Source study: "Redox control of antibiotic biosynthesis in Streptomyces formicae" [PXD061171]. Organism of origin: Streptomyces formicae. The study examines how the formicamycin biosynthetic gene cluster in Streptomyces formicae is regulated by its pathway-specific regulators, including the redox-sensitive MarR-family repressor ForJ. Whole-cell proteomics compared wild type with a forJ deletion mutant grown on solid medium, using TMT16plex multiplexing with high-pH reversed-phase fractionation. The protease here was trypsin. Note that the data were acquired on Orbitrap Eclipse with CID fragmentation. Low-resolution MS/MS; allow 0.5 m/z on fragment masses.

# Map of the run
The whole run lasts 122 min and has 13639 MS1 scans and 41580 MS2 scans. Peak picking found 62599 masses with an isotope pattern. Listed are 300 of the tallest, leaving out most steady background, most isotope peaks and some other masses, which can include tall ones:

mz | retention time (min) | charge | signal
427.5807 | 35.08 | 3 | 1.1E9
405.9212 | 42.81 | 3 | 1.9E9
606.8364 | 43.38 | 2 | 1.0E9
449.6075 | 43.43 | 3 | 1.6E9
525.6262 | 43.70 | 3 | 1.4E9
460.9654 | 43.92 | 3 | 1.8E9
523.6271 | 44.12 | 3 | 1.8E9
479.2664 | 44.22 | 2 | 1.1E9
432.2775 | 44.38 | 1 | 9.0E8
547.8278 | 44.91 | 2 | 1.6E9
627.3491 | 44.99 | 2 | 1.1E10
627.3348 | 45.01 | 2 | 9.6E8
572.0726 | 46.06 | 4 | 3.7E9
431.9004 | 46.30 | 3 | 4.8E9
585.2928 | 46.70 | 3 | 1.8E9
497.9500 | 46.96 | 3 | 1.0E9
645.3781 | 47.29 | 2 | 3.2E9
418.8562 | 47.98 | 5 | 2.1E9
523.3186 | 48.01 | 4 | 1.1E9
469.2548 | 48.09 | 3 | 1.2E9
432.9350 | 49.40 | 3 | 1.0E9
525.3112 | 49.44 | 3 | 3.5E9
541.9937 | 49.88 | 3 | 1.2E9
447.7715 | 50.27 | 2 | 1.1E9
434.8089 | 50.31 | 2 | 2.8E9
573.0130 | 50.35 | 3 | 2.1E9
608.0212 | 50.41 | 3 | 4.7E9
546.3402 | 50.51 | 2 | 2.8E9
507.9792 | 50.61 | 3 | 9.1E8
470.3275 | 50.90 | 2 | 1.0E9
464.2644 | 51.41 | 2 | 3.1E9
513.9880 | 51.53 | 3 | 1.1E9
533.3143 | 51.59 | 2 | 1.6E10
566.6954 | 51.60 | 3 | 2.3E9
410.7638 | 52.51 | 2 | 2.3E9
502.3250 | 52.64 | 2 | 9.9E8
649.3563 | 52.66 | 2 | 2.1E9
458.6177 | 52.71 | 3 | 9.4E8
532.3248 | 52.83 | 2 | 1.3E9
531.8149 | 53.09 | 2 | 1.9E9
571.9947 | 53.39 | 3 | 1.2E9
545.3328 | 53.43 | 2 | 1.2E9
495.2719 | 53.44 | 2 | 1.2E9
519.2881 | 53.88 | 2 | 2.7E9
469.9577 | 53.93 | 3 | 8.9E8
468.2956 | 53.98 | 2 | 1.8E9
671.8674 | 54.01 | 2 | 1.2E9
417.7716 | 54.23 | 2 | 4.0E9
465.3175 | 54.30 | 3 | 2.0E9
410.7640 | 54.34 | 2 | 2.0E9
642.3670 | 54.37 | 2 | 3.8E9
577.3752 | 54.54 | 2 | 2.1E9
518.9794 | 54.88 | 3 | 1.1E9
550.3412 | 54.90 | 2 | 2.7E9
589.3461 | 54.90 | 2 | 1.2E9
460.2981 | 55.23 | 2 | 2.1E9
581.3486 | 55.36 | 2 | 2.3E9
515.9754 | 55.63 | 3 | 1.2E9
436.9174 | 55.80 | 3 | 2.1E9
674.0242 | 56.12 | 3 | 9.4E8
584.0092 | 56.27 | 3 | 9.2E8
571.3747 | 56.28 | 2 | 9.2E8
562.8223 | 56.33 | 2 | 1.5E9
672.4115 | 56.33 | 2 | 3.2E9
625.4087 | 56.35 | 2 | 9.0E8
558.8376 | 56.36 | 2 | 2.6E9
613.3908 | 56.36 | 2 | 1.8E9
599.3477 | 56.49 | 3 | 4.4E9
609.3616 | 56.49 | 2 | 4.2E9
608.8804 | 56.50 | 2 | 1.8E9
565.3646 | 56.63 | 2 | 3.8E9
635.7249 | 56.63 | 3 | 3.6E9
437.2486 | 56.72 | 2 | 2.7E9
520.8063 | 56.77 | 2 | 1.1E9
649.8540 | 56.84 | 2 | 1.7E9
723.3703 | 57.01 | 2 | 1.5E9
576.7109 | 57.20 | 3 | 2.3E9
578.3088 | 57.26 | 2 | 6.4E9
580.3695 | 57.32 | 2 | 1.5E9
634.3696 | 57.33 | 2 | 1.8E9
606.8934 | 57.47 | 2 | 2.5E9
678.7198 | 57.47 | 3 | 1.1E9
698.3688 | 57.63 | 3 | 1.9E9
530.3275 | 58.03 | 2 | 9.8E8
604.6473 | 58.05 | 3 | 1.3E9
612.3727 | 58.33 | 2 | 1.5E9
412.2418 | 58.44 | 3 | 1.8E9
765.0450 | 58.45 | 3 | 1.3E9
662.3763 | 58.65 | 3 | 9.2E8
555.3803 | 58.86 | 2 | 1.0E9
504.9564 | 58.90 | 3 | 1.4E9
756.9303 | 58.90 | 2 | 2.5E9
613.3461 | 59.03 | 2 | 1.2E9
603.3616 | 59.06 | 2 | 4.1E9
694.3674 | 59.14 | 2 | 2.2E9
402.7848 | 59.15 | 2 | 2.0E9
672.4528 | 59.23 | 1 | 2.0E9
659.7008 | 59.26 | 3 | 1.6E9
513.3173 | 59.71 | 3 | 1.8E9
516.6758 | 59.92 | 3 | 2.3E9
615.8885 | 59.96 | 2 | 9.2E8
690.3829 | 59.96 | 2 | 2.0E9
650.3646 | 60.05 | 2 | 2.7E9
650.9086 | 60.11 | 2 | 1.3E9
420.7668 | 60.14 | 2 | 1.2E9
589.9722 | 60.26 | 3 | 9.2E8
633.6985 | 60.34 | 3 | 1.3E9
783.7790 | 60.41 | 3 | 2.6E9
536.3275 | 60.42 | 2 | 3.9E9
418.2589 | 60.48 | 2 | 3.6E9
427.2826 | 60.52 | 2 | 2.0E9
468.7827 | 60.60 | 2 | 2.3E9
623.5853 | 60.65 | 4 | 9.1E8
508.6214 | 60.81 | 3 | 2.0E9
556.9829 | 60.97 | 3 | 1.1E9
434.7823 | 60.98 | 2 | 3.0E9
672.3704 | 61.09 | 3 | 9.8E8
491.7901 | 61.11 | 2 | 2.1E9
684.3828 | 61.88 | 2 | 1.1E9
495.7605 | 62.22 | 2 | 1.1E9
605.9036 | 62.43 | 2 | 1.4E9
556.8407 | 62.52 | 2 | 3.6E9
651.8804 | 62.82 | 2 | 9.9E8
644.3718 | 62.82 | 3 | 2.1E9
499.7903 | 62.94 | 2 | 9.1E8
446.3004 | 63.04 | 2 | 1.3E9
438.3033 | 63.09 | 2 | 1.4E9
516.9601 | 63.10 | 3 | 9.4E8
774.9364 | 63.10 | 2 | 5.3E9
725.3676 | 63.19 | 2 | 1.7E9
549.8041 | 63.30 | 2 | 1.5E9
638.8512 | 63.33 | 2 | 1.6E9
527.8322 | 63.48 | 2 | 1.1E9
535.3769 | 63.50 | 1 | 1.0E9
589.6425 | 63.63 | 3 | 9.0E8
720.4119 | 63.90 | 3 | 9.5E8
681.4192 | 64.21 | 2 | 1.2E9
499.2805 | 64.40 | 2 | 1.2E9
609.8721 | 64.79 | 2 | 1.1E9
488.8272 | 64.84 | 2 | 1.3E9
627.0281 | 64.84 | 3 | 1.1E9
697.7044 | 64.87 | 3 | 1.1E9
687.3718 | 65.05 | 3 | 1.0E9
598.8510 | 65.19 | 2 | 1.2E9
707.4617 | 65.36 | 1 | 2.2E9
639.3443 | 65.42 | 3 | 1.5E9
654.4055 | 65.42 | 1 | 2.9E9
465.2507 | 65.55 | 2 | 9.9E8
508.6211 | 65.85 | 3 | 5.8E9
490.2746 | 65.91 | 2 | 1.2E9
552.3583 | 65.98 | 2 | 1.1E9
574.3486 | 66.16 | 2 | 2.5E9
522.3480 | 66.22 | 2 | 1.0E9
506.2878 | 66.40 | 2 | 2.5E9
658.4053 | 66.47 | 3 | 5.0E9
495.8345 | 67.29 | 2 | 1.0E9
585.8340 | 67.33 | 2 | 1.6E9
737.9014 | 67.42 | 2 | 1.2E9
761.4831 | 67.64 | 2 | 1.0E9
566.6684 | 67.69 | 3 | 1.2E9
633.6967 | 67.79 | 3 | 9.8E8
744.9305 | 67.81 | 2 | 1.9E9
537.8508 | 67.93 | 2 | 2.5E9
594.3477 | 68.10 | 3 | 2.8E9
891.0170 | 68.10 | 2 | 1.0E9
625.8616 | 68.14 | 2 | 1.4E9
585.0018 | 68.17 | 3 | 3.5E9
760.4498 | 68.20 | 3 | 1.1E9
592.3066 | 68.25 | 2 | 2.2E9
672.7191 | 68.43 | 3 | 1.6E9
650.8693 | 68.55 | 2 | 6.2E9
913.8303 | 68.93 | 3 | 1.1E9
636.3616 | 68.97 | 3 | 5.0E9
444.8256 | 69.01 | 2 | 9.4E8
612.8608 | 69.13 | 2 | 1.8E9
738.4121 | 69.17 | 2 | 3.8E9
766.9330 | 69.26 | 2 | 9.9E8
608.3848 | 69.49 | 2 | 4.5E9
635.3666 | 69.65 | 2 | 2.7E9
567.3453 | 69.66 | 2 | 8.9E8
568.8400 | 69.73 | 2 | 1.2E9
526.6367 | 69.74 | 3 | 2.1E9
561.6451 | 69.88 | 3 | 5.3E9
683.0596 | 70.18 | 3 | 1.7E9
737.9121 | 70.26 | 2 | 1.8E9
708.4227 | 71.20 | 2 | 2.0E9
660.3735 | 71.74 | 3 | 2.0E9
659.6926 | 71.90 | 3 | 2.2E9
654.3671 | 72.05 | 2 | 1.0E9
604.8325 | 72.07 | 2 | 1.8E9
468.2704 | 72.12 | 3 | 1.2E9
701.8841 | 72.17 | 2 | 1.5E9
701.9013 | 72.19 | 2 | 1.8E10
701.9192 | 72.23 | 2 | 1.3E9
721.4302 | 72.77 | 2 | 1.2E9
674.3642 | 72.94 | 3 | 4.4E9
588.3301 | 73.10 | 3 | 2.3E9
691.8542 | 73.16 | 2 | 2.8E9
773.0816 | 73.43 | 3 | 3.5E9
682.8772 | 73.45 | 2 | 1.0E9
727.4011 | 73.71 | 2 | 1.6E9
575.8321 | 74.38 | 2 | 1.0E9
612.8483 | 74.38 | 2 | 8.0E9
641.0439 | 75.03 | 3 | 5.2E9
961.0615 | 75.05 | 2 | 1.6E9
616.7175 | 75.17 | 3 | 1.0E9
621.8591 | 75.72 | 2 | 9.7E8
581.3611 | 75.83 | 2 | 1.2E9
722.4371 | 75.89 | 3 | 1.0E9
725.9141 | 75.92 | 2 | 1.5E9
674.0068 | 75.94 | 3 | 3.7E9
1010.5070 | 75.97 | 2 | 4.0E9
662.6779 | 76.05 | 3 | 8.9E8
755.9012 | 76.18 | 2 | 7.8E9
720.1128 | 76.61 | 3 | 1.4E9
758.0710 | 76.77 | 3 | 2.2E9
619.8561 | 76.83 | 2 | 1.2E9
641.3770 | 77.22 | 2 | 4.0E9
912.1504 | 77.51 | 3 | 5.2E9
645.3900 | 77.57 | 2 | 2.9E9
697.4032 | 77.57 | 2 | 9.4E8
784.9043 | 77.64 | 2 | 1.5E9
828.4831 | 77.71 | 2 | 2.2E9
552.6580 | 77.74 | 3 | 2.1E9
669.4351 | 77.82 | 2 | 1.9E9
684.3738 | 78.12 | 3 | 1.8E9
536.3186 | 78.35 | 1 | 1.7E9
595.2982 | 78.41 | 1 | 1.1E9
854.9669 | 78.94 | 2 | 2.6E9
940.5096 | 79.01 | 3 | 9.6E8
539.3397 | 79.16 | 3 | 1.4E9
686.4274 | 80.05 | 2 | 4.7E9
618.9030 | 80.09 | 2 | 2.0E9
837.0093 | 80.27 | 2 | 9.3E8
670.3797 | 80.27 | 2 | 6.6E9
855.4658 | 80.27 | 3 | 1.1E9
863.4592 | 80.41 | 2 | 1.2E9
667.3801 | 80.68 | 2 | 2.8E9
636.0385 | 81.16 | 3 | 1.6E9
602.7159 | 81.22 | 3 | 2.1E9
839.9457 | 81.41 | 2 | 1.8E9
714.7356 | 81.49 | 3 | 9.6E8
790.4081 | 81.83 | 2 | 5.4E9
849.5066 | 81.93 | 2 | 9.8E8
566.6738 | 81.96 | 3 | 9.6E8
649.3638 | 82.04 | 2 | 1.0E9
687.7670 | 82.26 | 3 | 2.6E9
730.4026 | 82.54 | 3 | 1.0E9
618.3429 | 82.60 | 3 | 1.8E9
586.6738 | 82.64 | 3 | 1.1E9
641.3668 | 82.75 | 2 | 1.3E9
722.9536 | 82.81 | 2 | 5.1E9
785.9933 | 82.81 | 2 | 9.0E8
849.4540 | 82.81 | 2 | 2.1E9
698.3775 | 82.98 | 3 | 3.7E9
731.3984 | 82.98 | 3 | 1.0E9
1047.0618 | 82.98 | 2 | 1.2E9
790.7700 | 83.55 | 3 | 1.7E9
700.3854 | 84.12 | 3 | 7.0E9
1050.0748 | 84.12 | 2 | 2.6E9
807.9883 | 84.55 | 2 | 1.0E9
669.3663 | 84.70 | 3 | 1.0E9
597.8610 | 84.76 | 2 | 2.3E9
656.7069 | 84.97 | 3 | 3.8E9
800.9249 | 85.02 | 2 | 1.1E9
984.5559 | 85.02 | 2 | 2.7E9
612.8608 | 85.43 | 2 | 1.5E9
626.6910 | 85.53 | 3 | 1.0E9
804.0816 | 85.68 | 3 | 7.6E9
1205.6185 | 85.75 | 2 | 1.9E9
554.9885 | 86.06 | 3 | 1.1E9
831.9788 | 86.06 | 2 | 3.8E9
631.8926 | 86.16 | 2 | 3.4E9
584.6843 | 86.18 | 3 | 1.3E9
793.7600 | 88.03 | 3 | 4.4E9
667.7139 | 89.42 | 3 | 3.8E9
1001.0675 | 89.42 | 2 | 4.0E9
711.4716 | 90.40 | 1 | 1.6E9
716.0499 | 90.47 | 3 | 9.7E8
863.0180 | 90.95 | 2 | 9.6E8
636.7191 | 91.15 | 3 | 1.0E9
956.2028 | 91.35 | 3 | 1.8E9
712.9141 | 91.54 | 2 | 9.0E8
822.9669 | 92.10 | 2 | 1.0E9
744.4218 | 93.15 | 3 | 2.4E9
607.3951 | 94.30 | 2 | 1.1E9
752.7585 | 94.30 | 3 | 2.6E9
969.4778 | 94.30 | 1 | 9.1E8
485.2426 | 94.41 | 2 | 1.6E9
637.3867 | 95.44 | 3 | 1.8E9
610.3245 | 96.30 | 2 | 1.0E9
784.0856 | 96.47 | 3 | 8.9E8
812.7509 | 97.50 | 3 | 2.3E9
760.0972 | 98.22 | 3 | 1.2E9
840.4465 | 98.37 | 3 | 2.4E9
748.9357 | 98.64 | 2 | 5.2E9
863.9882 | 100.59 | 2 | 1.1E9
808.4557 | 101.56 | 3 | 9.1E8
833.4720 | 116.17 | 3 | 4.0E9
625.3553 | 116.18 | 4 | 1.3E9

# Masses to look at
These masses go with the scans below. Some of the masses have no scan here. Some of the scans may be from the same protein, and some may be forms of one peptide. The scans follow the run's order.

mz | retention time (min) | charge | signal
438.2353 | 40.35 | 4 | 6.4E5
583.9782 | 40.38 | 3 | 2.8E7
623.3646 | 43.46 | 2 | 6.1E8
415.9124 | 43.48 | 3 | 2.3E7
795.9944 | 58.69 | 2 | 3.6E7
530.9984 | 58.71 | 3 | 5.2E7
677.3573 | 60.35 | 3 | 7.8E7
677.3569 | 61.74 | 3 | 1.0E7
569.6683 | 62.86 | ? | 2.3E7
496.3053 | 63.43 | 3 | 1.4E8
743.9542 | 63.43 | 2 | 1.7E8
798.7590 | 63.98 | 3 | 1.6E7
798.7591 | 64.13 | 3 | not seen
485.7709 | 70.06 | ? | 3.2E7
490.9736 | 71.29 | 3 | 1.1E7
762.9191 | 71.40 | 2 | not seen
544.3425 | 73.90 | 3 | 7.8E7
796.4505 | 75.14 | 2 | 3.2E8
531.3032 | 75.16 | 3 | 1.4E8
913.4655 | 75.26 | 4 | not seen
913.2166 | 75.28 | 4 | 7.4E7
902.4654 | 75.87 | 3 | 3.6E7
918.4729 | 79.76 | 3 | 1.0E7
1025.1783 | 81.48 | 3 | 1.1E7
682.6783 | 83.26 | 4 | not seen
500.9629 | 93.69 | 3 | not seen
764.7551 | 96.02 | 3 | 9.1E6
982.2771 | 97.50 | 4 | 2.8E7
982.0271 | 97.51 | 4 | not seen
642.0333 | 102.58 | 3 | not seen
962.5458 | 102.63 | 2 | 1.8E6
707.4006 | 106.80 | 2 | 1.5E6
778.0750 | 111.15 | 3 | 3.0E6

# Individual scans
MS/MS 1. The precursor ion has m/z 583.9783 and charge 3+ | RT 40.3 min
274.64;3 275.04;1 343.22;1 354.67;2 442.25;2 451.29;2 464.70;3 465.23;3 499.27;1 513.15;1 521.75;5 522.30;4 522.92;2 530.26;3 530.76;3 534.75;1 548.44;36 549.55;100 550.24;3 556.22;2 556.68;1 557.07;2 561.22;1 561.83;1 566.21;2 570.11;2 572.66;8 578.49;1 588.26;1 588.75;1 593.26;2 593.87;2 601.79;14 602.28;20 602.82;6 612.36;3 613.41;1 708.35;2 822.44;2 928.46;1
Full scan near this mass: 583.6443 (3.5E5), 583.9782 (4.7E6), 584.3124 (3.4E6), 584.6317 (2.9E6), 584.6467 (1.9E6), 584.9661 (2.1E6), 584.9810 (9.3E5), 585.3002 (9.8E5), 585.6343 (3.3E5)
Plausible peptides:
1. [TMTpro]-HGIGGSDNC[Carbamidomethyl]PK[TMTpro] - 0.99
From: Large membrane protein (KY5_2145, A0A291Q6P5)
Annotation:
451.29 → y1
548.44 → y2
274.64 → y2²⁺
442.25 → b1
612.36 → b3
928.46 → b7
464.70 → b7²⁺
521.75 → b8²⁺
601.79 → b9²⁺
530.26 → y2-H2O
613.41 → b3+i

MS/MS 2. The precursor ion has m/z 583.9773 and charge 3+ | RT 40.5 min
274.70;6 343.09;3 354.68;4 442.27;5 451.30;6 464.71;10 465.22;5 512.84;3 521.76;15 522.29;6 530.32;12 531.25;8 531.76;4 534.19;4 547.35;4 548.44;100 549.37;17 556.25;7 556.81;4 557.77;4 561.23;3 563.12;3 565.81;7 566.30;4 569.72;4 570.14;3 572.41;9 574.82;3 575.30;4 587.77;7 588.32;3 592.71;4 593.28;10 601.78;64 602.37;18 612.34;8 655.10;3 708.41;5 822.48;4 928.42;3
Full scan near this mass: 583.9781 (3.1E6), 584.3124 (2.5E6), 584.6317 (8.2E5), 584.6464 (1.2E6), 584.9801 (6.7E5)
The same precursor as scan 1 and at about the same time. The peaks in common include that scan's b3, b7, b7²⁺, b8²⁺, b9²⁺, y1, y2 and y2²⁺.
Plausible peptides:
1. [TMTpro]-HGIGGSDNC[Carbamidomethyl]PK[TMTpro] - 0.99
From: Large membrane protein (KY5_2145, A0A291Q6P5)
Annotation:
451.30 → y1
548.44 → y2
274.70 → y2²⁺
822.48 → y4
569.72 → y8²⁺
442.27 → b1
612.34 → b3
928.42 → b7
464.71 → b7²⁺
521.76 → b8²⁺
601.78 → b9²⁺
530.32 → y2-H2O
549.37 → y2+i

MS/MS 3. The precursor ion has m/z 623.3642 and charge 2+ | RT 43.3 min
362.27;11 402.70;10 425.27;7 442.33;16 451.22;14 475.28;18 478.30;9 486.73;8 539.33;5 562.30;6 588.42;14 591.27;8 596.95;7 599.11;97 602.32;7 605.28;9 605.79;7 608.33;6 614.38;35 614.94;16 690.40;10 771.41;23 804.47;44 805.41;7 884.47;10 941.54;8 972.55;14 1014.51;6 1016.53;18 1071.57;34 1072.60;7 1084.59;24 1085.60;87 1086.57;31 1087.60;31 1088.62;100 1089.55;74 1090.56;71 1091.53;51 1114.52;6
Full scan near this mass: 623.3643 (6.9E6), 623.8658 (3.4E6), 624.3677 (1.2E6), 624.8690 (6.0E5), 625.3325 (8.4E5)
Plausible peptides:
1. [TMTpro]-GISQNPAVR - 0.99
From: Uncharacterized protein (KY5_2520, A0A291Q7L0)
Annotation:
442.33 → y4
771.41 → y7
884.47 → y8
362.27 → b1
475.28 → b2
562.30 → b3
690.40 → b4
804.47 → b5
972.55 → b7
1071.57 → b8
425.27 → y4-NH3
539.33 → y5-NH3
614.38 → precursor-H2O²⁺
805.41 → b5+i
1072.60 → b8+i

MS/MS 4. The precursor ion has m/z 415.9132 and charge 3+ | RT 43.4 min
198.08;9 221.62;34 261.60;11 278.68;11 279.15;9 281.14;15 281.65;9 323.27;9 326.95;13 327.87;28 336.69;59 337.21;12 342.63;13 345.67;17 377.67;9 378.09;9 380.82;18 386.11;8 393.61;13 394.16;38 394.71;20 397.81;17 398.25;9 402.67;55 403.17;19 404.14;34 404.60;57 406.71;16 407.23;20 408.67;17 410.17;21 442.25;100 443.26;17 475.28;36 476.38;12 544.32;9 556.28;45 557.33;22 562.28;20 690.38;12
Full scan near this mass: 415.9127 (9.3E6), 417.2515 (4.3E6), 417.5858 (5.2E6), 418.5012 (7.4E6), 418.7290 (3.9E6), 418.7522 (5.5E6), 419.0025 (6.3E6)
The same neutral mass as scan 3, in a different charge state and at about the same time. Shared peaks include that scan's b2, b3, b4 and y4.
Plausible peptides:
1. [TMTpro]-GISQNPAVR - 0.98
From: Uncharacterized protein (KY5_2520, A0A291Q7L0)
Annotation:
442.25 → y4
221.62 → y4²⁺
556.28 → y5
278.68 → y5²⁺
342.63 → y6²⁺
386.11 → y7²⁺
475.28 → b2
562.28 → b3
690.38 → b4
345.67 → b4²⁺
402.67 → b5²⁺
544.32 → b3-H2O
336.69 → b4-H2O²⁺
410.17 → precursor-H2O³⁺
443.26 → y4+i
476.38 → b2+i
557.33 → y5+i

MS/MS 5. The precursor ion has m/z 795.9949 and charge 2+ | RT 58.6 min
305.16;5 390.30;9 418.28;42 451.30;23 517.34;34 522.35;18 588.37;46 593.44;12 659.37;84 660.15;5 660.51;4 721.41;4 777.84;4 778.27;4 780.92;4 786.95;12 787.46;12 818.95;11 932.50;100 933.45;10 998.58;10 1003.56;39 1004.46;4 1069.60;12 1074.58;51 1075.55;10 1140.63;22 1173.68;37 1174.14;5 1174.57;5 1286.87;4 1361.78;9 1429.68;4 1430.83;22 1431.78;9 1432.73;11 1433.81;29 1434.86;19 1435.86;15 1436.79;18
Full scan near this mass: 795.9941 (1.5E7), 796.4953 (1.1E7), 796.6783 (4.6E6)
Plausible peptides:
1. [TMTpro]-LVAAPNQAAK[TMTpro] - 0.99
From: Phosphoribosylformylglycinamidine synthase subunit PurL (purL, A0A291QBA2)
Annotation:
451.30 → y1
522.35 → y2
593.44 → y3
721.41 → y4
932.50 → y6
1003.56 → y7
1074.58 → y8
1173.68 → y9
418.28 → b1
517.34 → b2
588.37 → b3
659.37 → b4
998.58 → b7
1069.60 → b8
1140.63 → b9
390.30 → a1
786.95 → precursor-H2O²⁺
933.45 → y6+i
1004.46 → y7+i
1075.55 → y8+i

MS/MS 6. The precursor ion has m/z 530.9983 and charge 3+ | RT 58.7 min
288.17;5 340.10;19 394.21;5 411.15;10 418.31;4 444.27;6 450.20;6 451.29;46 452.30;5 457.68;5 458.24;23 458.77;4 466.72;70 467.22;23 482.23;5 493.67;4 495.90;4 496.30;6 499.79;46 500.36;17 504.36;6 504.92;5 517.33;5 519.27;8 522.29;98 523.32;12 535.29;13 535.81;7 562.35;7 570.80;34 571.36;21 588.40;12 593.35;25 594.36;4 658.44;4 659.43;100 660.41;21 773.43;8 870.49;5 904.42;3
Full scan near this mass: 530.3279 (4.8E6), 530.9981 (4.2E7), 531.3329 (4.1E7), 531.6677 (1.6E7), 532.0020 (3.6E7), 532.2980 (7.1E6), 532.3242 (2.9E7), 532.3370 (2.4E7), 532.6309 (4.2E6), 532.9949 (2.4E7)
Same neutral mass as scan 5, in a different charge state and at about the same time. The peaks in common include scan 5's b2, b3, b4, y1, y2 and y3.
Plausible peptides:
1. [TMTpro]-LVAAPNQAAK[TMTpro] - 0.99
From: Phosphoribosylformylglycinamidine synthase subunit PurL (purL, A0A291QBA2)
Annotation:
451.29 → y1
522.29 → y2
593.35 → y3
466.72 → y6²⁺
517.33 → b2
588.40 → b3
659.43 → b4
870.49 → b6
499.79 → b7²⁺
535.29 → b8²⁺
570.80 → b9²⁺
504.36 → y2-H2O
458.24 → y6-NH3²⁺ or y6-H2O²⁺
452.30 → y1+i
523.32 → y2+i
594.36 → y3+i
660.41 → b4+i

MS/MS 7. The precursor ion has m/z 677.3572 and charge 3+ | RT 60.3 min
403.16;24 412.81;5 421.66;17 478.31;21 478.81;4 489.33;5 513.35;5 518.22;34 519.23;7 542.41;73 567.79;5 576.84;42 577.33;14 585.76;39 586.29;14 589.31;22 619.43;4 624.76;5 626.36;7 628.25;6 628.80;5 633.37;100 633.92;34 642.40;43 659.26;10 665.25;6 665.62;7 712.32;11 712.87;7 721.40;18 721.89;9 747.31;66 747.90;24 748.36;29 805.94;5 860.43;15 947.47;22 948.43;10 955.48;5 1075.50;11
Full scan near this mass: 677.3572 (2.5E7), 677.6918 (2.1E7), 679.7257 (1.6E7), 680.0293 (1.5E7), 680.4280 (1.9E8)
Plausible peptides:
1. [TMTpro]-AHLSELQSIASAN[Deamidated]GGNR - 0.95
From: Aminopeptidase Y (Arg, Lys, Leu preference) (KY5_4733c, A0A291QDH2)
Annotation:
403.16 → y4
518.22 → y5
589.31 → y6
747.31 → y8
860.43 → y9
947.47 → y10
1075.50 → y11
513.35 → b2
626.36 → b3
955.48 → b6
478.31 → b6²⁺
542.41 → b7²⁺
585.76 → b8²⁺
642.40 → b9²⁺
721.40 → b11²⁺
576.84 → b8-H2O²⁺
633.37 → b9-H2O²⁺
712.32 → b11-H2O²⁺
747.90 → b12-H2O²⁺
421.66 → b5²⁺ or y9-H2O²⁺
659.26 → y13²⁺ or y7-NH3
519.23 → y5+i
948.43 → y10+i

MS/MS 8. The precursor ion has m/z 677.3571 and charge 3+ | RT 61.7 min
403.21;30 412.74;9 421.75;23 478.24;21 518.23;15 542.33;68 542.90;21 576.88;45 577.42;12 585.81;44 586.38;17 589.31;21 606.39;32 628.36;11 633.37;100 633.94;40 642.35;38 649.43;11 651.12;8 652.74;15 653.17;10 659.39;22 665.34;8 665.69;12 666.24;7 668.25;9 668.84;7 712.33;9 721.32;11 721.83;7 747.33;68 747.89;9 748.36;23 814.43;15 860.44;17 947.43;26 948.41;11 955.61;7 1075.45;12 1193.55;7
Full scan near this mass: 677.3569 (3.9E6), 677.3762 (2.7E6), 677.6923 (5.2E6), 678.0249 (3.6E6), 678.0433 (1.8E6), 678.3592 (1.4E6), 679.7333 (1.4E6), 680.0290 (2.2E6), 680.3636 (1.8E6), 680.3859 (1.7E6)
Same precursor as scan 7. The peaks in common include that scan's b11²⁺, y4, y5, y6, y8, y9, y10 and y11.
Plausible peptides:
1. [TMTpro]-AHLSELQSIASAN[Deamidated]GGNR - 0.98
From: Aminopeptidase Y (Arg, Lys, Leu preference) (KY5_4733c, A0A291QDH2)
Annotation:
403.21 → y4
518.23 → y5
589.31 → y6
747.33 → y8
860.44 → y9
947.43 → y10
1075.45 → y11
659.39 → y13²⁺
955.61 → b6
478.24 → b6²⁺
542.33 → b7²⁺
585.81 → b8²⁺
642.35 → b9²⁺
721.32 → b11²⁺
576.88 → b8-H2O²⁺
633.37 → b9-H2O²⁺
668.84 → b10-H2O²⁺
747.89 → b12-H2O²⁺
421.75 → b5²⁺ or y9-H2O²⁺
814.43 → b13²⁺ or a5
948.41 → y10+i

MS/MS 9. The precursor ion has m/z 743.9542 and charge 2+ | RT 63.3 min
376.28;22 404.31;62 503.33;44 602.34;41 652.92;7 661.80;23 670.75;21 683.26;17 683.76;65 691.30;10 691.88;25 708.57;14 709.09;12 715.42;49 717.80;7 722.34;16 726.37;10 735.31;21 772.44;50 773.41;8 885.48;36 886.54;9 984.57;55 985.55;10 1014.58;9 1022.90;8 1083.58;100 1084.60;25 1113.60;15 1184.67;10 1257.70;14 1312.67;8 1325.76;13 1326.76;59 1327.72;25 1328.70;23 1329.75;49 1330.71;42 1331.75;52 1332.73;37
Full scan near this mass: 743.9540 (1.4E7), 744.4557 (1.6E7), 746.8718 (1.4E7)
Plausible peptides:
1. [TMTpro]-VVVLGGGQVAQR - 0.85
2. [TMTpro]-VVVIGGGQVAQR - 0.10
Leucine and isoleucine cannot be told apart here.
From: Siroheme synthase (KY5_1339c, A0A291Q4C4)
Annotation (top candidate):
885.48 → y9
984.57 → y10
1083.58 → y11
404.31 → b1
503.33 → b2
602.34 → b3
1014.58 → b8
1113.60 → b9
1184.67 → b10
1312.67 → b11
376.28 → a1
715.42 → y7 or b4
772.44 → y8 or b5
985.55 → y10+i
1084.60 → y11+i

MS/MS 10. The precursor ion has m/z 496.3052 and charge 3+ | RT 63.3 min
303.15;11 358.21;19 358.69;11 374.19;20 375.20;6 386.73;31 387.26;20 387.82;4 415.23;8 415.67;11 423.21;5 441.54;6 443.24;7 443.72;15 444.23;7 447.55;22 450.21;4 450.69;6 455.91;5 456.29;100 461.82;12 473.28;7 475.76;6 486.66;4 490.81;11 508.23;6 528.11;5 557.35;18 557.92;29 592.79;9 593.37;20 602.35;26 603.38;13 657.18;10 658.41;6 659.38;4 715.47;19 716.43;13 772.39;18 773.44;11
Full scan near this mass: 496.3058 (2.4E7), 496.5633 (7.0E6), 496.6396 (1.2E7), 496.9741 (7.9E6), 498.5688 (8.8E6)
Plausible peptides:
1. [TMTpro]-VVVLGGGQVAQR - 0.85
2. [TMTpro]-VVVIGGGQVAQR - 0.10
Leucine and isoleucine cannot be told apart here.
From: Siroheme synthase (KY5_1339c, A0A291Q4C4)
Annotation (top candidate):
303.15 → y2
374.19 → y3
473.28 → y4
358.21 → y7²⁺
772.39 → y8
386.73 → y8²⁺
443.24 → y9²⁺
602.35 → b3
715.47 → b4
415.23 → b6²⁺
557.35 → b9²⁺
592.79 → b10²⁺
657.18 → b11²⁺
456.29 → y4-NH3
375.20 → y3+i
603.38 → b3+i
773.44 → y8+i

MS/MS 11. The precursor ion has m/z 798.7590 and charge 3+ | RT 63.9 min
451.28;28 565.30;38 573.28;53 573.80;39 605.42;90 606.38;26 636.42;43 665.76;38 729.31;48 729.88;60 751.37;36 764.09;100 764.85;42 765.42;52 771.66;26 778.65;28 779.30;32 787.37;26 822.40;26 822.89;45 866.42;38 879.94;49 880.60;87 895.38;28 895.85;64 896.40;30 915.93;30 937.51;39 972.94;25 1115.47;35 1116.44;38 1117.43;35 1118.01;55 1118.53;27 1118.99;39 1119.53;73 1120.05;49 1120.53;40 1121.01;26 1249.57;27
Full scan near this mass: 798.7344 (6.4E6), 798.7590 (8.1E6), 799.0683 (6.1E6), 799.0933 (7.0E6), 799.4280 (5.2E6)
Plausible peptides:
1. [TMTpro]-ARPSWQDALQADDANK[TMTpro] - 0.99
From: Phosphoribosylformylglycinamidine synthase subunit PurL (purL, A0A291QBA2)
Annotation:
451.28 → y1
565.30 → y2
636.42 → y3
751.37 → y4
866.42 → y5
937.51 → y6
1249.57 → y9
573.28 → b7²⁺
665.76 → b9²⁺
729.88 → b10²⁺
822.89 → b12²⁺
879.94 → b13²⁺
915.93 → b14²⁺
972.94 → b15²⁺

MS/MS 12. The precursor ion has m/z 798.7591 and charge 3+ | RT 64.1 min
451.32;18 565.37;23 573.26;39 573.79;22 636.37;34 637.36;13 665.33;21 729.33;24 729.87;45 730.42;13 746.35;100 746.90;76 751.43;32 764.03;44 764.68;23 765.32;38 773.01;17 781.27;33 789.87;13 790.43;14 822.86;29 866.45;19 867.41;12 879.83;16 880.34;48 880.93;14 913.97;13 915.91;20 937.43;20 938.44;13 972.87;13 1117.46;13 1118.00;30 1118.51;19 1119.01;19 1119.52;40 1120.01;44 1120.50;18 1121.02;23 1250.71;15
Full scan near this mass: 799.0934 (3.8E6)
Same precursor as scan 11 and at about the same time. Shared peaks include scan 11's b14²⁺, b15²⁺, y1, y2, y3, y4, y5 and y6.
Plausible peptides:
1. [TMTpro]-ARPSWQDALQADDANK[TMTpro] - 0.99
From: Phosphoribosylformylglycinamidine synthase subunit PurL (purL, A0A291QBA2)
Annotation:
451.32 → y1
565.37 → y2
636.37 → y3
751.43 → y4
866.45 → y5
937.43 → y6
746.90 → y11²⁺
573.26 → b7²⁺
665.33 → b9²⁺
729.87 → b10²⁺
765.32 → b11²⁺
822.86 → b12²⁺
880.34 → b13²⁺
915.91 → b14²⁺
972.87 → b15²⁺
637.36 → y3+i
867.41 → y5+i
938.44 → y6+i

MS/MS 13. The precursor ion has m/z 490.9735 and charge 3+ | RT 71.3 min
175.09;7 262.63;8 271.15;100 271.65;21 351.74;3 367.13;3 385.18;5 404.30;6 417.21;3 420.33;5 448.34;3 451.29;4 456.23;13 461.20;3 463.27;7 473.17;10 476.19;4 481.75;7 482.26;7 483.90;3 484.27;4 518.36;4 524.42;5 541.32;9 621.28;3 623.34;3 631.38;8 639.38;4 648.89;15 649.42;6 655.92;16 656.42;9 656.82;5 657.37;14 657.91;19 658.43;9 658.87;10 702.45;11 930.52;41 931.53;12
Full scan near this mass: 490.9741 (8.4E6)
Plausible peptides:
1. [TMTpro]-VGGLAIDPLRR - 0.99
From: Putative two-component system response regulator (KY5_2950c, A0A291Q8T2)
Annotation:
175.09 → y1
541.32 → y4
271.15 → y4²⁺
656.42 → y5
385.18 → y6²⁺
404.30 → b1
461.20 → b2
518.36 → b3
631.38 → b4
702.45 → b5
351.74 → b5²⁺
930.52 → b7
648.89 → b10²⁺
639.38 → y5-NH3
931.53 → b7+i

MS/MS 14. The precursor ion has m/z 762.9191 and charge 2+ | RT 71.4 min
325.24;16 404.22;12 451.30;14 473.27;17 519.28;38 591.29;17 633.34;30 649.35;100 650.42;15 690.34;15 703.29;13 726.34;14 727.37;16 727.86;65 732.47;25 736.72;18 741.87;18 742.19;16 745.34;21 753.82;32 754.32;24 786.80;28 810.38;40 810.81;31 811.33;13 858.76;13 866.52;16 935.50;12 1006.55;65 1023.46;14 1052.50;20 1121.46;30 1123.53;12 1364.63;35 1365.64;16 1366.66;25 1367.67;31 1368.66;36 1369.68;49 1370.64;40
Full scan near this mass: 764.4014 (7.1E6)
Plausible peptides:
1. [TMTpro]-VDALYGEALNR - 0.99
From: Putative glycosyltransferase (KY5_7986, A0A291QNB5)
Annotation:
473.27 → y4
935.50 → y8
1006.55 → y9
1121.46 → y10
404.22 → b1
519.28 → b2
703.29 → b4
866.52 → b5
1052.50 → b7
1123.53 → b8
753.82 → precursor-H2O²⁺

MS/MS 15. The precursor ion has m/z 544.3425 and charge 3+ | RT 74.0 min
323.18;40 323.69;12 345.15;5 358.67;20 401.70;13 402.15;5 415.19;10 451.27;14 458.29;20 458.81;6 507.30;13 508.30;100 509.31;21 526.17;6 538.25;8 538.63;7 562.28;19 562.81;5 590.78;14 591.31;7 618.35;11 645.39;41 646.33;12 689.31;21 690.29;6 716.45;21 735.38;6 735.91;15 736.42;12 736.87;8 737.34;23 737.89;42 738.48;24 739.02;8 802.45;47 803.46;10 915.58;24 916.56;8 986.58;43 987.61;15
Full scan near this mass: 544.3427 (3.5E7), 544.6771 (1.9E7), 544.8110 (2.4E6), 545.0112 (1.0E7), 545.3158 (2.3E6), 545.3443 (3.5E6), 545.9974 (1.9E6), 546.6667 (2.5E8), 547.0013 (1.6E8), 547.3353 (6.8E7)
Plausible peptides:
1. [TMTpro]-IAEALIAHGK[TMTpro] - 0.99
From: Siroheme synthase (KY5_1339c, A0A291Q4C4)
Annotation:
451.27 → y1
508.30 → y2
645.39 → y3
323.18 → y3²⁺
716.45 → y4
358.67 → y4²⁺
415.19 → y5²⁺
507.30 → y7²⁺
618.35 → b3
689.31 → b4
345.15 → b4²⁺
802.45 → b5
401.70 → b5²⁺
915.58 → b6
458.29 → b6²⁺
986.58 → b7
562.28 → b8²⁺
590.78 → b9²⁺
538.63 → precursor-H2O³⁺
509.31 → y2+i
646.33 → y3+i
690.29 → b4+i
803.46 → b5+i
916.56 → b6+i
987.61 → b7+i

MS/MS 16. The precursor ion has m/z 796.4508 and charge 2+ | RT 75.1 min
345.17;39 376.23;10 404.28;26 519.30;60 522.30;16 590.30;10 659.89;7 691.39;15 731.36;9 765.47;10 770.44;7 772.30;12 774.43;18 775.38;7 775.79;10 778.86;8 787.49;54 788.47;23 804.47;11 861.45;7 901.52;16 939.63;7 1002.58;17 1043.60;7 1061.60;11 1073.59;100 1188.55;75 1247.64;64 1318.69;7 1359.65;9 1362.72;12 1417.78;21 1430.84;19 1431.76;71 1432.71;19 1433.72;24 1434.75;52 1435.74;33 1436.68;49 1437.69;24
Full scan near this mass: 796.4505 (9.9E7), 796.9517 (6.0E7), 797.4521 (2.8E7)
Plausible peptides:
1. [TMTpro]-VDATLGTVADAVR - 0.99
From: Siroheme synthase (KY5_1339c, A0A291Q4C4)
Annotation:
345.17 → y3
731.36 → y7
901.52 → y9
1002.58 → y10
1073.59 → y11
1188.55 → y12
404.28 → b1
519.30 → b2
590.30 → b3
691.39 → b4
804.47 → b5
861.45 → b6
1061.60 → b8
1247.64 → b10
1318.69 → b11
1417.78 → b12
770.44 → y8-H2O
1043.60 → b8-H2O
376.23 → a1
787.49 → precursor-H2O²⁺

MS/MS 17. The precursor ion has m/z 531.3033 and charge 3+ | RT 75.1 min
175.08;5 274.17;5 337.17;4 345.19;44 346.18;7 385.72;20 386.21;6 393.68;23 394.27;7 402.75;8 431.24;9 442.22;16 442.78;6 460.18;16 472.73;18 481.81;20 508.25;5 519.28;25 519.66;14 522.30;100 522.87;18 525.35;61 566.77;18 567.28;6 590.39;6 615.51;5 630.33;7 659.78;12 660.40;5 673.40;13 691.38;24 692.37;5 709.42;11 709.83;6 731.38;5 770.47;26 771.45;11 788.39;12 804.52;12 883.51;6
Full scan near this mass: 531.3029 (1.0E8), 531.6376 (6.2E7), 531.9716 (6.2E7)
Same neutral mass as scan 16, at another charge and at about the same time. The peaks in common include that scan's b2, b3, b4, b5, y3 and y7.
Plausible peptides:
1. [TMTpro]-VDATLGTVADAVR - 0.99
From: Siroheme synthase (KY5_1339c, A0A291Q4C4)
Annotation:
175.08 → y1
274.17 → y2
345.19 → y3
460.18 → y4
630.33 → y6
731.38 → y7
788.39 → y8
519.28 → b2
590.39 → b3
691.38 → b4
804.52 → b5
402.75 → b5²⁺
431.24 → b6²⁺
481.81 → b7²⁺
566.77 → b9²⁺
659.78 → b11²⁺
709.42 → b12²⁺
385.72 → y8-H2O²⁺
883.51 → y9-H2O
673.40 → b4-H2O
472.73 → b7-H2O²⁺
522.30 → b8-H2O²⁺
615.51 → b10-H2O²⁺
442.22 → y4-H2O or y9-H2O²⁺
525.35 → precursor-H2O³⁺
692.37 → b4+i

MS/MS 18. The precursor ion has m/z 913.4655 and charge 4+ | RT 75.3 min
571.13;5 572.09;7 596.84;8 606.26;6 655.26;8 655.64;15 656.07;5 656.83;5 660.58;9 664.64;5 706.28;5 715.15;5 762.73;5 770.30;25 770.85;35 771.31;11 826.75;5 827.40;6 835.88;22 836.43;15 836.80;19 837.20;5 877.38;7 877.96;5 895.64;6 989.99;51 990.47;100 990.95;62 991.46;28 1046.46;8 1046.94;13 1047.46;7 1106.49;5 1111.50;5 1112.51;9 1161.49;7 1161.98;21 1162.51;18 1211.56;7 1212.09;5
Plausible peptides:
1. [TMTpro]-FPVYDNTSVTEIPAGGTGPVVRPDGPTEGSTAR selected as M+2 - 0.65
2. [TMTpro]-FPVYDN[Deamidated]TSVTEIPAGGTGPVVRPDGPTEGSTAR selected as M+1 - 0.25
The 1 Da shift has two readings: isotope or deamidation.
From: Putative secreted protein (KY5_2480, A0A291Q7H2)
Annotation (top candidate):
990.47 → y10
877.38 → y18²⁺
989.99 → y21²⁺
660.58 → y21³⁺
1046.46 → y22²⁺
1161.98 → y24²⁺

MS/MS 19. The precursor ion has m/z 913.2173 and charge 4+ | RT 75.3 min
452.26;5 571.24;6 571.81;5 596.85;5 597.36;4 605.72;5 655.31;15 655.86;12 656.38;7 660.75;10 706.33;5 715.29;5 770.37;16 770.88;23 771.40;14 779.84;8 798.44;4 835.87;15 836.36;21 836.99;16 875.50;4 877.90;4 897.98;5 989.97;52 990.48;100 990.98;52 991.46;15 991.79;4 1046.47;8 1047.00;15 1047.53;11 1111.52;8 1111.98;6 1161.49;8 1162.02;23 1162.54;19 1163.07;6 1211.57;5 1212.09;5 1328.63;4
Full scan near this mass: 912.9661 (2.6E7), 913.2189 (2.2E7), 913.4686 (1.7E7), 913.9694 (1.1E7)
Plausible peptides:
1. [TMTpro]-FPVYDNTSVTEIPAGGTGPVVRPDGPTEGSTAR selected as M+1 - 0.85
From: Putative secreted protein (KY5_2480, A0A291Q7H2)
Annotation:
875.50 → y9
990.48 → y10
798.44 → y16²⁺
989.97 → y21²⁺
660.75 → y21³⁺
1046.47 → y22²⁺
1111.52 → y23²⁺
1162.02 → y24²⁺
836.99 → y26³⁺
452.26 → b1
835.87 → b12²⁺
770.37 → y15²⁺ or b11-H2O²⁺

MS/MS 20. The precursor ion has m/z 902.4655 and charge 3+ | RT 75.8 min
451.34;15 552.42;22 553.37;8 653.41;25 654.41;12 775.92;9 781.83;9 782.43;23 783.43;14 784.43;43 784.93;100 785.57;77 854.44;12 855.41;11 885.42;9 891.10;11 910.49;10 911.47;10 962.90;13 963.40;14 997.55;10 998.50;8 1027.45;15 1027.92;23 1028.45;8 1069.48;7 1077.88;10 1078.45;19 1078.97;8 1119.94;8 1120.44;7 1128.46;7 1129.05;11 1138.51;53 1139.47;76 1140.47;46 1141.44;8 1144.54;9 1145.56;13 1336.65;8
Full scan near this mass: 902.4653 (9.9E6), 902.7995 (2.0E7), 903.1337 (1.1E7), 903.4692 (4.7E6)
Plausible peptides:
1. SDHAPFQQAGVPVGGIFSGAETTK[TMTpro] - 0.90
From: Aminopeptidase Y (Arg, Lys, Leu preference) (KY5_4733c, A0A291QDH2)
Annotation:
451.34 → y1
552.42 → y2
653.41 → y3
782.43 → y4
910.49 → y6
997.55 → y7
1144.54 → y8
784.93 → y13²⁺
1138.51 → b11
781.83 → b16²⁺
962.90 → b20²⁺
1027.45 → b21²⁺
1077.88 → b22²⁺
1128.46 → b23²⁺
1120.44 → b11-H2O
1069.48 → b22-NH3²⁺
775.92 → y13-NH3²⁺ or y13-H2O²⁺
553.37 → y2+i
654.41 → y3+i

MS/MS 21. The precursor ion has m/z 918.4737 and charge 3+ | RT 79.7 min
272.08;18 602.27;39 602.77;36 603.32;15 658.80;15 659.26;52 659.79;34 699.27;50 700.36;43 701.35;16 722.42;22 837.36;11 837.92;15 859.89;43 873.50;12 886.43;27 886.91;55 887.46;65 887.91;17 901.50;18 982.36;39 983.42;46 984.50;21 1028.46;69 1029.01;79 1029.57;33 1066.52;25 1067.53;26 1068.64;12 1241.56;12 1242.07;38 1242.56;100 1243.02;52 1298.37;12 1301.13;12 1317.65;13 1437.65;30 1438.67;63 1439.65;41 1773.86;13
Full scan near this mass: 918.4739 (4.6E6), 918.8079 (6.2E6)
Plausible peptides:
1. [TMTpro]-LLDAYADHLPTSAVPADPSQDPR - 0.90
From: Putative two-component system response regulator (KY5_3847, A0A291QBN3)
Annotation:
272.08 → y2
602.27 → y5
699.27 → y6
982.36 → y9
1437.65 → y14
1066.52 → b7
602.77 → b8²⁺
659.26 → b9²⁺
837.36 → b13²⁺
886.91 → b14²⁺
1028.46 → b17²⁺
1242.07 → b21²⁺
1067.53 → b18-H2O²⁺

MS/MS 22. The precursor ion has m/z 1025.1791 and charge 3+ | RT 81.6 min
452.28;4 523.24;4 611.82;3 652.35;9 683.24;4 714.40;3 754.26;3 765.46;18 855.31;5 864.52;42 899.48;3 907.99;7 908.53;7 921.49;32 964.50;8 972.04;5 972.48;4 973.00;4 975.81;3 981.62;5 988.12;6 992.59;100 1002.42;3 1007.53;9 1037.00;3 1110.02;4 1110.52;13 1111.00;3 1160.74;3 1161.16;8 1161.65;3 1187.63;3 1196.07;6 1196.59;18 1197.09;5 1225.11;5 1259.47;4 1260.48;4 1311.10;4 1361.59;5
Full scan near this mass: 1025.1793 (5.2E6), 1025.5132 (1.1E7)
Plausible peptides:
1. [TMTpro]-GK[TMTpro]LDEAGFTTSVQEFTAGGDTGYN - 0.90
From: Aminopeptidase Y (Arg, Lys, Leu preference) (KY5_4733c, A0A291QDH2)
Annotation:
683.24 → y7
754.26 → y8
855.31 → y9
1002.42 → y10
1259.47 → y12
611.82 → b6²⁺
907.99 → b12²⁺
972.04 → b13²⁺
1110.52 → b15²⁺
1160.74 → b16²⁺
1196.59 → b17²⁺
1260.48 → y12+i

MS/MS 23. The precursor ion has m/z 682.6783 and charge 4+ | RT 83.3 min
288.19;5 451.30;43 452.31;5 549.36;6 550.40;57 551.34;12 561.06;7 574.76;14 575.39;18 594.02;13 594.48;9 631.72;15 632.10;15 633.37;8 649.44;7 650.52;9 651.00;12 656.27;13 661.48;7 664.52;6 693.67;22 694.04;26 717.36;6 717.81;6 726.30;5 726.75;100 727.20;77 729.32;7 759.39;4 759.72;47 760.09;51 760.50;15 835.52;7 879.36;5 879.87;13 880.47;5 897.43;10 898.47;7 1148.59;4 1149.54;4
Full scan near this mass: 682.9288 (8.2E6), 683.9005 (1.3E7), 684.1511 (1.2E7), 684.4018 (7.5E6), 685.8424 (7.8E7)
Plausible peptides:
1. [TMTpro]-THEVK[TMTpro]PPAVIVIGEVVK[TMTpro] - 0.98
From: Siroheme synthase (KY5_1339c, A0A291Q4C4)
Annotation:
451.30 → y1
550.40 → y2
649.44 → y3
835.52 → y5
729.32 → y15³⁺
631.72 → b12³⁺
694.04 → b14³⁺
727.20 → b15³⁺
760.09 → b16³⁺
651.00 → b6²⁺ or b13³⁺
452.31 → y1+i
551.34 → y2+i

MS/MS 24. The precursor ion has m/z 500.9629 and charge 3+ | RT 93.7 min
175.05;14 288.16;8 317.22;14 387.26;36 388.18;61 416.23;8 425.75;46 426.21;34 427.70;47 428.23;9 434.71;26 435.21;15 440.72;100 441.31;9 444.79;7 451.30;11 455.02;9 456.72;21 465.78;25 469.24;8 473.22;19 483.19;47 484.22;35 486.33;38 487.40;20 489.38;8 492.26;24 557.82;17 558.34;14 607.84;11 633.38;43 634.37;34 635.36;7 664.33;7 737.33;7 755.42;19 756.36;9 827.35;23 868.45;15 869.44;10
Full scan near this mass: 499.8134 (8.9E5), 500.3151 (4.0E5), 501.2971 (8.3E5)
Plausible peptides:
1. [TMTpro]-YGETLFVVLR - 0.99
From: Magnesium and cobalt transport protein CorA (KY5_6508c, A0A291QJ44)
Annotation:
175.05 → y1
288.16 → y2
387.26 → y3
486.33 → y4
633.38 → y5
317.22 → y5²⁺
755.42 → b4
868.45 → b5
434.71 → b5²⁺
557.82 → b7²⁺
607.84 → b8²⁺
664.33 → b9²⁺
469.24 → y4-NH3
737.33 → b4-H2O
425.75 → b5-H2O²⁺
756.36 → b4+i
869.44 → b5+i

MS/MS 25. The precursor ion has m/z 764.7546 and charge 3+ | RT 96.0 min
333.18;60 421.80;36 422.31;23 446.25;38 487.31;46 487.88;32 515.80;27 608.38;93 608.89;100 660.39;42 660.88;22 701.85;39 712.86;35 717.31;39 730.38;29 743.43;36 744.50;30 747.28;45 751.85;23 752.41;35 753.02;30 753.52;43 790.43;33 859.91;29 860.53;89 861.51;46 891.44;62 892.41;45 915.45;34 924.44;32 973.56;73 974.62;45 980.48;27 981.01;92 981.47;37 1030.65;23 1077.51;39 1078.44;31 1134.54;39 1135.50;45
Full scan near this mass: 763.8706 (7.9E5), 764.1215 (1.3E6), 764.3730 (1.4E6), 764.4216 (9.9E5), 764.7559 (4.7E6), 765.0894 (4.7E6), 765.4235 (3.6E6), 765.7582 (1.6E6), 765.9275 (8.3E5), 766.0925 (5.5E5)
Plausible peptides:
1. [TMTpro]-EILTVIGQGWTNTEISAR - 0.99
From: Putative two-component system response regulator (KY5_3847, A0A291QBN3)
Annotation:
333.18 → y3
446.25 → y4
790.43 → y7
891.44 → y8
1077.51 → y9
1134.54 → y10
717.31 → y13²⁺
860.53 → b5
973.56 → b6
1030.65 → b7
515.80 → b7²⁺
608.38 → b9²⁺
701.85 → b10²⁺
752.41 → b11²⁺
859.91 → b13²⁺
924.44 → b14²⁺
981.01 → b15²⁺
660.39 → b3 or y12²⁺
743.43 → b4-H2O or b11-H2O²⁺
861.51 → b5+i
892.41 → y8+i
974.62 → b6+i
1078.44 → y9+i

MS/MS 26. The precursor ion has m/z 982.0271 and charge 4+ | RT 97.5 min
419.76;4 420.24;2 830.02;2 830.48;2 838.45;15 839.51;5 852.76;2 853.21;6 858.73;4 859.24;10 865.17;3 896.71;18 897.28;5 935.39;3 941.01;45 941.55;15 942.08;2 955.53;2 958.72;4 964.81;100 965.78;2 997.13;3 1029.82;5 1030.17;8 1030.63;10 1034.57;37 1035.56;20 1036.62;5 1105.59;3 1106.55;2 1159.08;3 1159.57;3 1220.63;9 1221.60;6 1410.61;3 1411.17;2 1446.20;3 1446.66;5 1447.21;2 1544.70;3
Plausible peptides:
1. [TMTpro]-TVLDAALLHEVIAGHDELDSTSIDAPVPPVVEAAR - 0.90
From: Glutamyl-tRNA(Gln) amidotransferase subunit A (gatA, A0A291QGR4)
Annotation:
838.45 → y8
419.76 → y8²⁺
1034.57 → y10
1105.59 → y11
1220.63 → y12
1159.08 → b19²⁺
1410.61 → b24²⁺
941.01 → b24³⁺
1446.20 → b25²⁺
964.81 → b25³⁺
896.71 → y26³⁺ or b23-H2O³⁺
839.51 → y8+i
1035.56 → y10+i
1106.55 → y11+i
1221.60 → y12+i

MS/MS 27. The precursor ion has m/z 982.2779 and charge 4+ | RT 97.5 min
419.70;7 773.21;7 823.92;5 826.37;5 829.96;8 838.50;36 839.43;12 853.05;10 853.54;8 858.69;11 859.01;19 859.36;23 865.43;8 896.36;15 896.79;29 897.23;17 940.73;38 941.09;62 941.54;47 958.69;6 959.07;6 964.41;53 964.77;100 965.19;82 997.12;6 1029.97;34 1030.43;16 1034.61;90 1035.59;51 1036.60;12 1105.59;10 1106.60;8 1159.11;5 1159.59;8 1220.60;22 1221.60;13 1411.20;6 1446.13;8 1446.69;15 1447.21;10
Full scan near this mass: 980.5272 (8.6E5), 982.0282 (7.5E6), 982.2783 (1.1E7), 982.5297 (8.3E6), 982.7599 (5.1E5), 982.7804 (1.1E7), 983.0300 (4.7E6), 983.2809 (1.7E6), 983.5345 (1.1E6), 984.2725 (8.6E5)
Plausible peptides:
1. [TMTpro]-TVLDAALLHEVIAGHDELDSTSIDAPVPPVVEAAR selected as M+1 - 0.90
From: Glutamyl-tRNA(Gln) amidotransferase subunit A (gatA, A0A291QGR4)
Annotation:
838.50 → y8
419.70 → y8²⁺
1034.61 → y10
1105.59 → y11
1220.60 → y12
826.37 → b13²⁺
1159.59 → b19²⁺
773.21 → b19³⁺
1411.20 → b24²⁺
941.09 → b24³⁺
1446.69 → b25²⁺
964.77 → b25³⁺
997.12 → b26³⁺
1029.97 → b27³⁺
859.01 → b22-H2O³⁺
853.54 → y25³⁺ or y17-H2O²⁺
896.79 → y26³⁺ or b23-H2O³⁺
839.43 → y8+i
1035.59 → y10+i
1106.60 → y11+i
1221.60 → y12+i

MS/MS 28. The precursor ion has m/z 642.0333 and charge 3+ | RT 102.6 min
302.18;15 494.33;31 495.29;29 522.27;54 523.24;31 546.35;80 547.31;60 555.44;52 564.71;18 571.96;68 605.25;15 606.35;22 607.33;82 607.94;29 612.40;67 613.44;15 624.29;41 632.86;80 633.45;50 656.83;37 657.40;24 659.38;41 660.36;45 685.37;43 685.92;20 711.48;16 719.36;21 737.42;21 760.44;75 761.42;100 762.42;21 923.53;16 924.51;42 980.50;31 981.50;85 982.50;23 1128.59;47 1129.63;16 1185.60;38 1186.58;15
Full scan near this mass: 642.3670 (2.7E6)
Plausible peptides:
1. [TMTpro]-DLAEYFVAVGPGILR - 0.60
From: ATP-dependent DNA ligase (KY5_7049, A0A291QKL3), if the peptide is right
Annotation:
555.44 → y5
612.40 → y6
711.48 → y7
571.96 → b7²⁺
607.33 → b8²⁺
656.83 → b9²⁺
685.37 → b10²⁺
613.44 → y6+i

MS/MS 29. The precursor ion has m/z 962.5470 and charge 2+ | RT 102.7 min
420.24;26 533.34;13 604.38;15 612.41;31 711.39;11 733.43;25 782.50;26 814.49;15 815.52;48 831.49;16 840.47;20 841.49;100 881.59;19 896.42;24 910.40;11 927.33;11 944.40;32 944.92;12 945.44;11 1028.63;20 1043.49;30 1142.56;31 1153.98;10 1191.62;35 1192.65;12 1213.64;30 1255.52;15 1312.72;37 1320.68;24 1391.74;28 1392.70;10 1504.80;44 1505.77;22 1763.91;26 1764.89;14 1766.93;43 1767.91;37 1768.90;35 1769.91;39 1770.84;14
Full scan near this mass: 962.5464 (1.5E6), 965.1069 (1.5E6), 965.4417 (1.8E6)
Plausible peptides:
1. [TMTpro]-DLAEYFVAVGPGILR - 0.99
From: ATP-dependent DNA ligase (KY5_7049, A0A291QKL3)
Annotation:
612.41 → y6
711.39 → y7
782.50 → y8
881.59 → y9
1028.63 → y10
1191.62 → y11
1320.68 → y12
1391.74 → y13
1504.80 → y14
420.24 → b1
533.34 → b2
604.38 → b3
733.43 → b4
896.42 → b5
1043.49 → b6
1142.56 → b7
1213.64 → b8
1312.72 → b9
1192.65 → y11+i
1392.70 → y13+i

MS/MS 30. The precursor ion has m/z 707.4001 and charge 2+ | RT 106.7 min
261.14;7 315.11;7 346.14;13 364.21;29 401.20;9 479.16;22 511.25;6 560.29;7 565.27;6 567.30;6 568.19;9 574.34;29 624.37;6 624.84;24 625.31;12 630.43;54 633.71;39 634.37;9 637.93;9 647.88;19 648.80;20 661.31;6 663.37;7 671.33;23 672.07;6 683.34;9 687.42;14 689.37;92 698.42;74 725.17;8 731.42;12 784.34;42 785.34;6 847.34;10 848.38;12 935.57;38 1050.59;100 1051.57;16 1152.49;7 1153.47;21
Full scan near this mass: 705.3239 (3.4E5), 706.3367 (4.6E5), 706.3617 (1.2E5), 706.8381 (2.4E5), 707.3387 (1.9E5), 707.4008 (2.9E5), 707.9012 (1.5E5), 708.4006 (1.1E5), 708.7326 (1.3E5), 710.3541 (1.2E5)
Plausible peptides:
1. [TMTpro]-ILVTGFDPFT - 0.80
From: Putative secreted protein (KY5_2480, A0A291Q7H2), if the peptide is right
Annotation:
364.21 → y3
479.16 → y4
683.34 → y6
784.34 → y7
630.43 → b3
731.42 → b4
935.57 → b6
1050.59 → b7
346.14 → y3-H2O
698.42 → precursor-H2O²⁺
785.34 → y7+i
1051.57 → b7+i

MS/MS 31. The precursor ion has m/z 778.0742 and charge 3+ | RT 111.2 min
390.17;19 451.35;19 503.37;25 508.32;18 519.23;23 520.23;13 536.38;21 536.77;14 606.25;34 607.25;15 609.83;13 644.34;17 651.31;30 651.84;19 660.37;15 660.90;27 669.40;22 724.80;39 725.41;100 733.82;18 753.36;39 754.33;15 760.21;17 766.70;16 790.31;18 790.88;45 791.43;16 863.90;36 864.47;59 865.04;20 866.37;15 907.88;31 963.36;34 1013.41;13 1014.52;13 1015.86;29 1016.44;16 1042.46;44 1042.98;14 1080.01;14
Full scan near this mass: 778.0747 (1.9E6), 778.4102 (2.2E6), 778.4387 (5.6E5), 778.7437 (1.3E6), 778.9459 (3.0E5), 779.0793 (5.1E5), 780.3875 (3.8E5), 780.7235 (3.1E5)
Plausible peptides:
1. [TMTpro]-VVPDGLDAFTFLFSESAGR - 0.90
From: Phosphoribosylformylglycinamidine synthase subunit PurL (purL, A0A291QBA2)
Annotation:
390.17 → y4
519.23 → y5
606.25 → y6
753.36 → y7
866.37 → y8
1013.41 → y9
503.37 → b2
609.83 → b9²⁺
660.37 → b10²⁺
733.82 → b11²⁺
790.88 → b12²⁺
864.47 → b13²⁺
907.88 → b14²⁺
1080.01 → b18²⁺
651.31 → b10-H2O²⁺
724.80 → y13²⁺ or b11-H2O²⁺
607.25 → y6+i
754.33 → y7+i

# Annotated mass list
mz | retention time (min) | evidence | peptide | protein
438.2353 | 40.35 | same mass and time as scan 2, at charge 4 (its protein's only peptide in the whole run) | [TMTpro]-HGIGGSDNC[Carbamidomethyl]PK[TMTpro] | Large membrane protein (A0A291Q6P5) (rests on one peptide)
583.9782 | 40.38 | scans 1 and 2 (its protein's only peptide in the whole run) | [TMTpro]-HGIGGSDNC[Carbamidomethyl]PK[TMTpro] | Large membrane protein (A0A291Q6P5) (rests on one peptide)
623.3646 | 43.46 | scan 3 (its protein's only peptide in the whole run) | [TMTpro]-GISQNPAVR | Uncharacterized protein (A0A291Q7L0) (rests on one peptide)
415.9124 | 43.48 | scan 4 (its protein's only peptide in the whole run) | [TMTpro]-GISQNPAVR | Uncharacterized protein (A0A291Q7L0) (rests on one peptide)
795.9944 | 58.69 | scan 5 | [TMTpro]-LVAAPNQAAK[TMTpro] | purL
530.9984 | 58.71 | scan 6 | [TMTpro]-LVAAPNQAAK[TMTpro] | purL
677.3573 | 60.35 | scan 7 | [TMTpro]-AHLSELQSIASAN[Deamidated]GGNR | Aminopeptidase Y (Arg, Lys, Leu preference) (A0A291QDH2)
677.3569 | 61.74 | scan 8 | [TMTpro]-AHLSELQSIASAN[Deamidated]GGNR | Aminopeptidase Y (Arg, Lys, Leu preference) (A0A291QDH2)
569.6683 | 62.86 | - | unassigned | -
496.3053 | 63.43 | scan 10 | [TMTpro]-VVVLGGGQVAQR | Siroheme synthase (A0A291Q4C4)
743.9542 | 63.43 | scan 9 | [TMTpro]-VVVLGGGQVAQR | Siroheme synthase (A0A291Q4C4)
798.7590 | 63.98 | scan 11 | [TMTpro]-ARPSWQDALQADDANK[TMTpro] | purL
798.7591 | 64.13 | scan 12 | [TMTpro]-ARPSWQDALQADDANK[TMTpro] | purL
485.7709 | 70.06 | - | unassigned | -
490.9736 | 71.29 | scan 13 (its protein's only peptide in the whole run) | [TMTpro]-VGGLAIDPLRR | Putative two-component system response regulator (A0A291Q8T2) (rests on one peptide)
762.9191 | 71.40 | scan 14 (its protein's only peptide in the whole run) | [TMTpro]-VDALYGEALNR | Putative glycosyltransferase (A0A291QNB5) (rests on one peptide)
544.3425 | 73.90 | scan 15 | [TMTpro]-IAEALIAHGK[TMTpro] | Siroheme synthase (A0A291Q4C4)
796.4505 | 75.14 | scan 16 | [TMTpro]-VDATLGTVADAVR | Siroheme synthase (A0A291Q4C4)
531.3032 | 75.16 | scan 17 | [TMTpro]-VDATLGTVADAVR | Siroheme synthase (A0A291Q4C4)
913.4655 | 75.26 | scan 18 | [TMTpro]-FPVYDNTSVTEIPAGGTGPVVRPDGPTEGSTAR selected as M+2 (uncertain) | Putative secreted protein (A0A291Q7H2)
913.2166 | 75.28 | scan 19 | [TMTpro]-FPVYDNTSVTEIPAGGTGPVVRPDGPTEGSTAR selected as M+1 | Putative secreted protein (A0A291Q7H2)
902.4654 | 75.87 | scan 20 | SDHAPFQQAGVPVGGIFSGAETTK[TMTpro] | Aminopeptidase Y (Arg, Lys, Leu preference) (A0A291QDH2)
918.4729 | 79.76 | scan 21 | [TMTpro]-LLDAYADHLPTSAVPADPSQDPR | Putative two-component system response regulator (A0A291QBN3)
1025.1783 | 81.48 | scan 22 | [TMTpro]-GK[TMTpro]LDEAGFTTSVQEFTAGGDTGYN | Aminopeptidase Y (Arg, Lys, Leu preference) (A0A291QDH2)
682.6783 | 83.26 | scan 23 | [TMTpro]-THEVK[TMTpro]PPAVIVIGEVVK[TMTpro] | Siroheme synthase (A0A291Q4C4)
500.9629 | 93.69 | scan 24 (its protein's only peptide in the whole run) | [TMTpro]-YGETLFVVLR | Magnesium and cobalt transport protein CorA (A0A291QJ44) (rests on one peptide)
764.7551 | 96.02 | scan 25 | [TMTpro]-EILTVIGQGWTNTEISAR | Putative two-component system response regulator (A0A291QBN3)
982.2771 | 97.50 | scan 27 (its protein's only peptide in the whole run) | [TMTpro]-TVLDAALLHEVIAGHDELDSTSIDAPVPPVVEAAR selected as M+1 | gatA (rests on one peptide)
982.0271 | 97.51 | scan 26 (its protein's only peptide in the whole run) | [TMTpro]-TVLDAALLHEVIAGHDELDSTSIDAPVPPVVEAAR | gatA (rests on one peptide)
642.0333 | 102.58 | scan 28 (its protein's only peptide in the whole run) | [TMTpro]-DLAEYFVAVGPGILR (uncertain) | ATP-dependent DNA ligase (A0A291QKL3), if the peptide is right (rests on one peptide)
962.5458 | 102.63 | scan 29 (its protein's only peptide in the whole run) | [TMTpro]-DLAEYFVAVGPGILR | ATP-dependent DNA ligase (A0A291QKL3) (rests on one peptide)
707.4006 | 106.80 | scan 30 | [TMTpro]-ILVTGFDPFT (uncertain) | Putative secreted protein (A0A291Q7H2), if the peptide is right
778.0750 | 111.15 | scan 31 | [TMTpro]-VVPDGLDAFTFLFSESAGR | purL

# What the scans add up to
- Scans 5, 6, 11, 12 and 31: 3 peptides of Phosphoribosylformylglycinamidine synthase subunit PurL (purL, A0A291QBA2). These scans cover residues 391-406, 423-432 and 670-688 of its 749 residues.
- Scans 7, 8, 20 and 22: 3 peptides of Aminopeptidase Y (Arg, Lys, Leu preference) (KY5_4733c, A0A291QDH2). These scans cover residues 55-71, 87-110 and 247-270 of its 321 residues.
- Scans 9, 10, 15, 16, 17 and 23: 4 peptides of Siroheme synthase (KY5_1339c, A0A291Q4C4). These scans cover residues 20-31, 347-356 and 376-405 of its 412 residues.
- Scans 21 and 25: 2 peptides of Putative two-component system response regulator (KY5_3847, A0A291QBN3). These scans cover residues 133-155 and 165-182 of its 222 residues.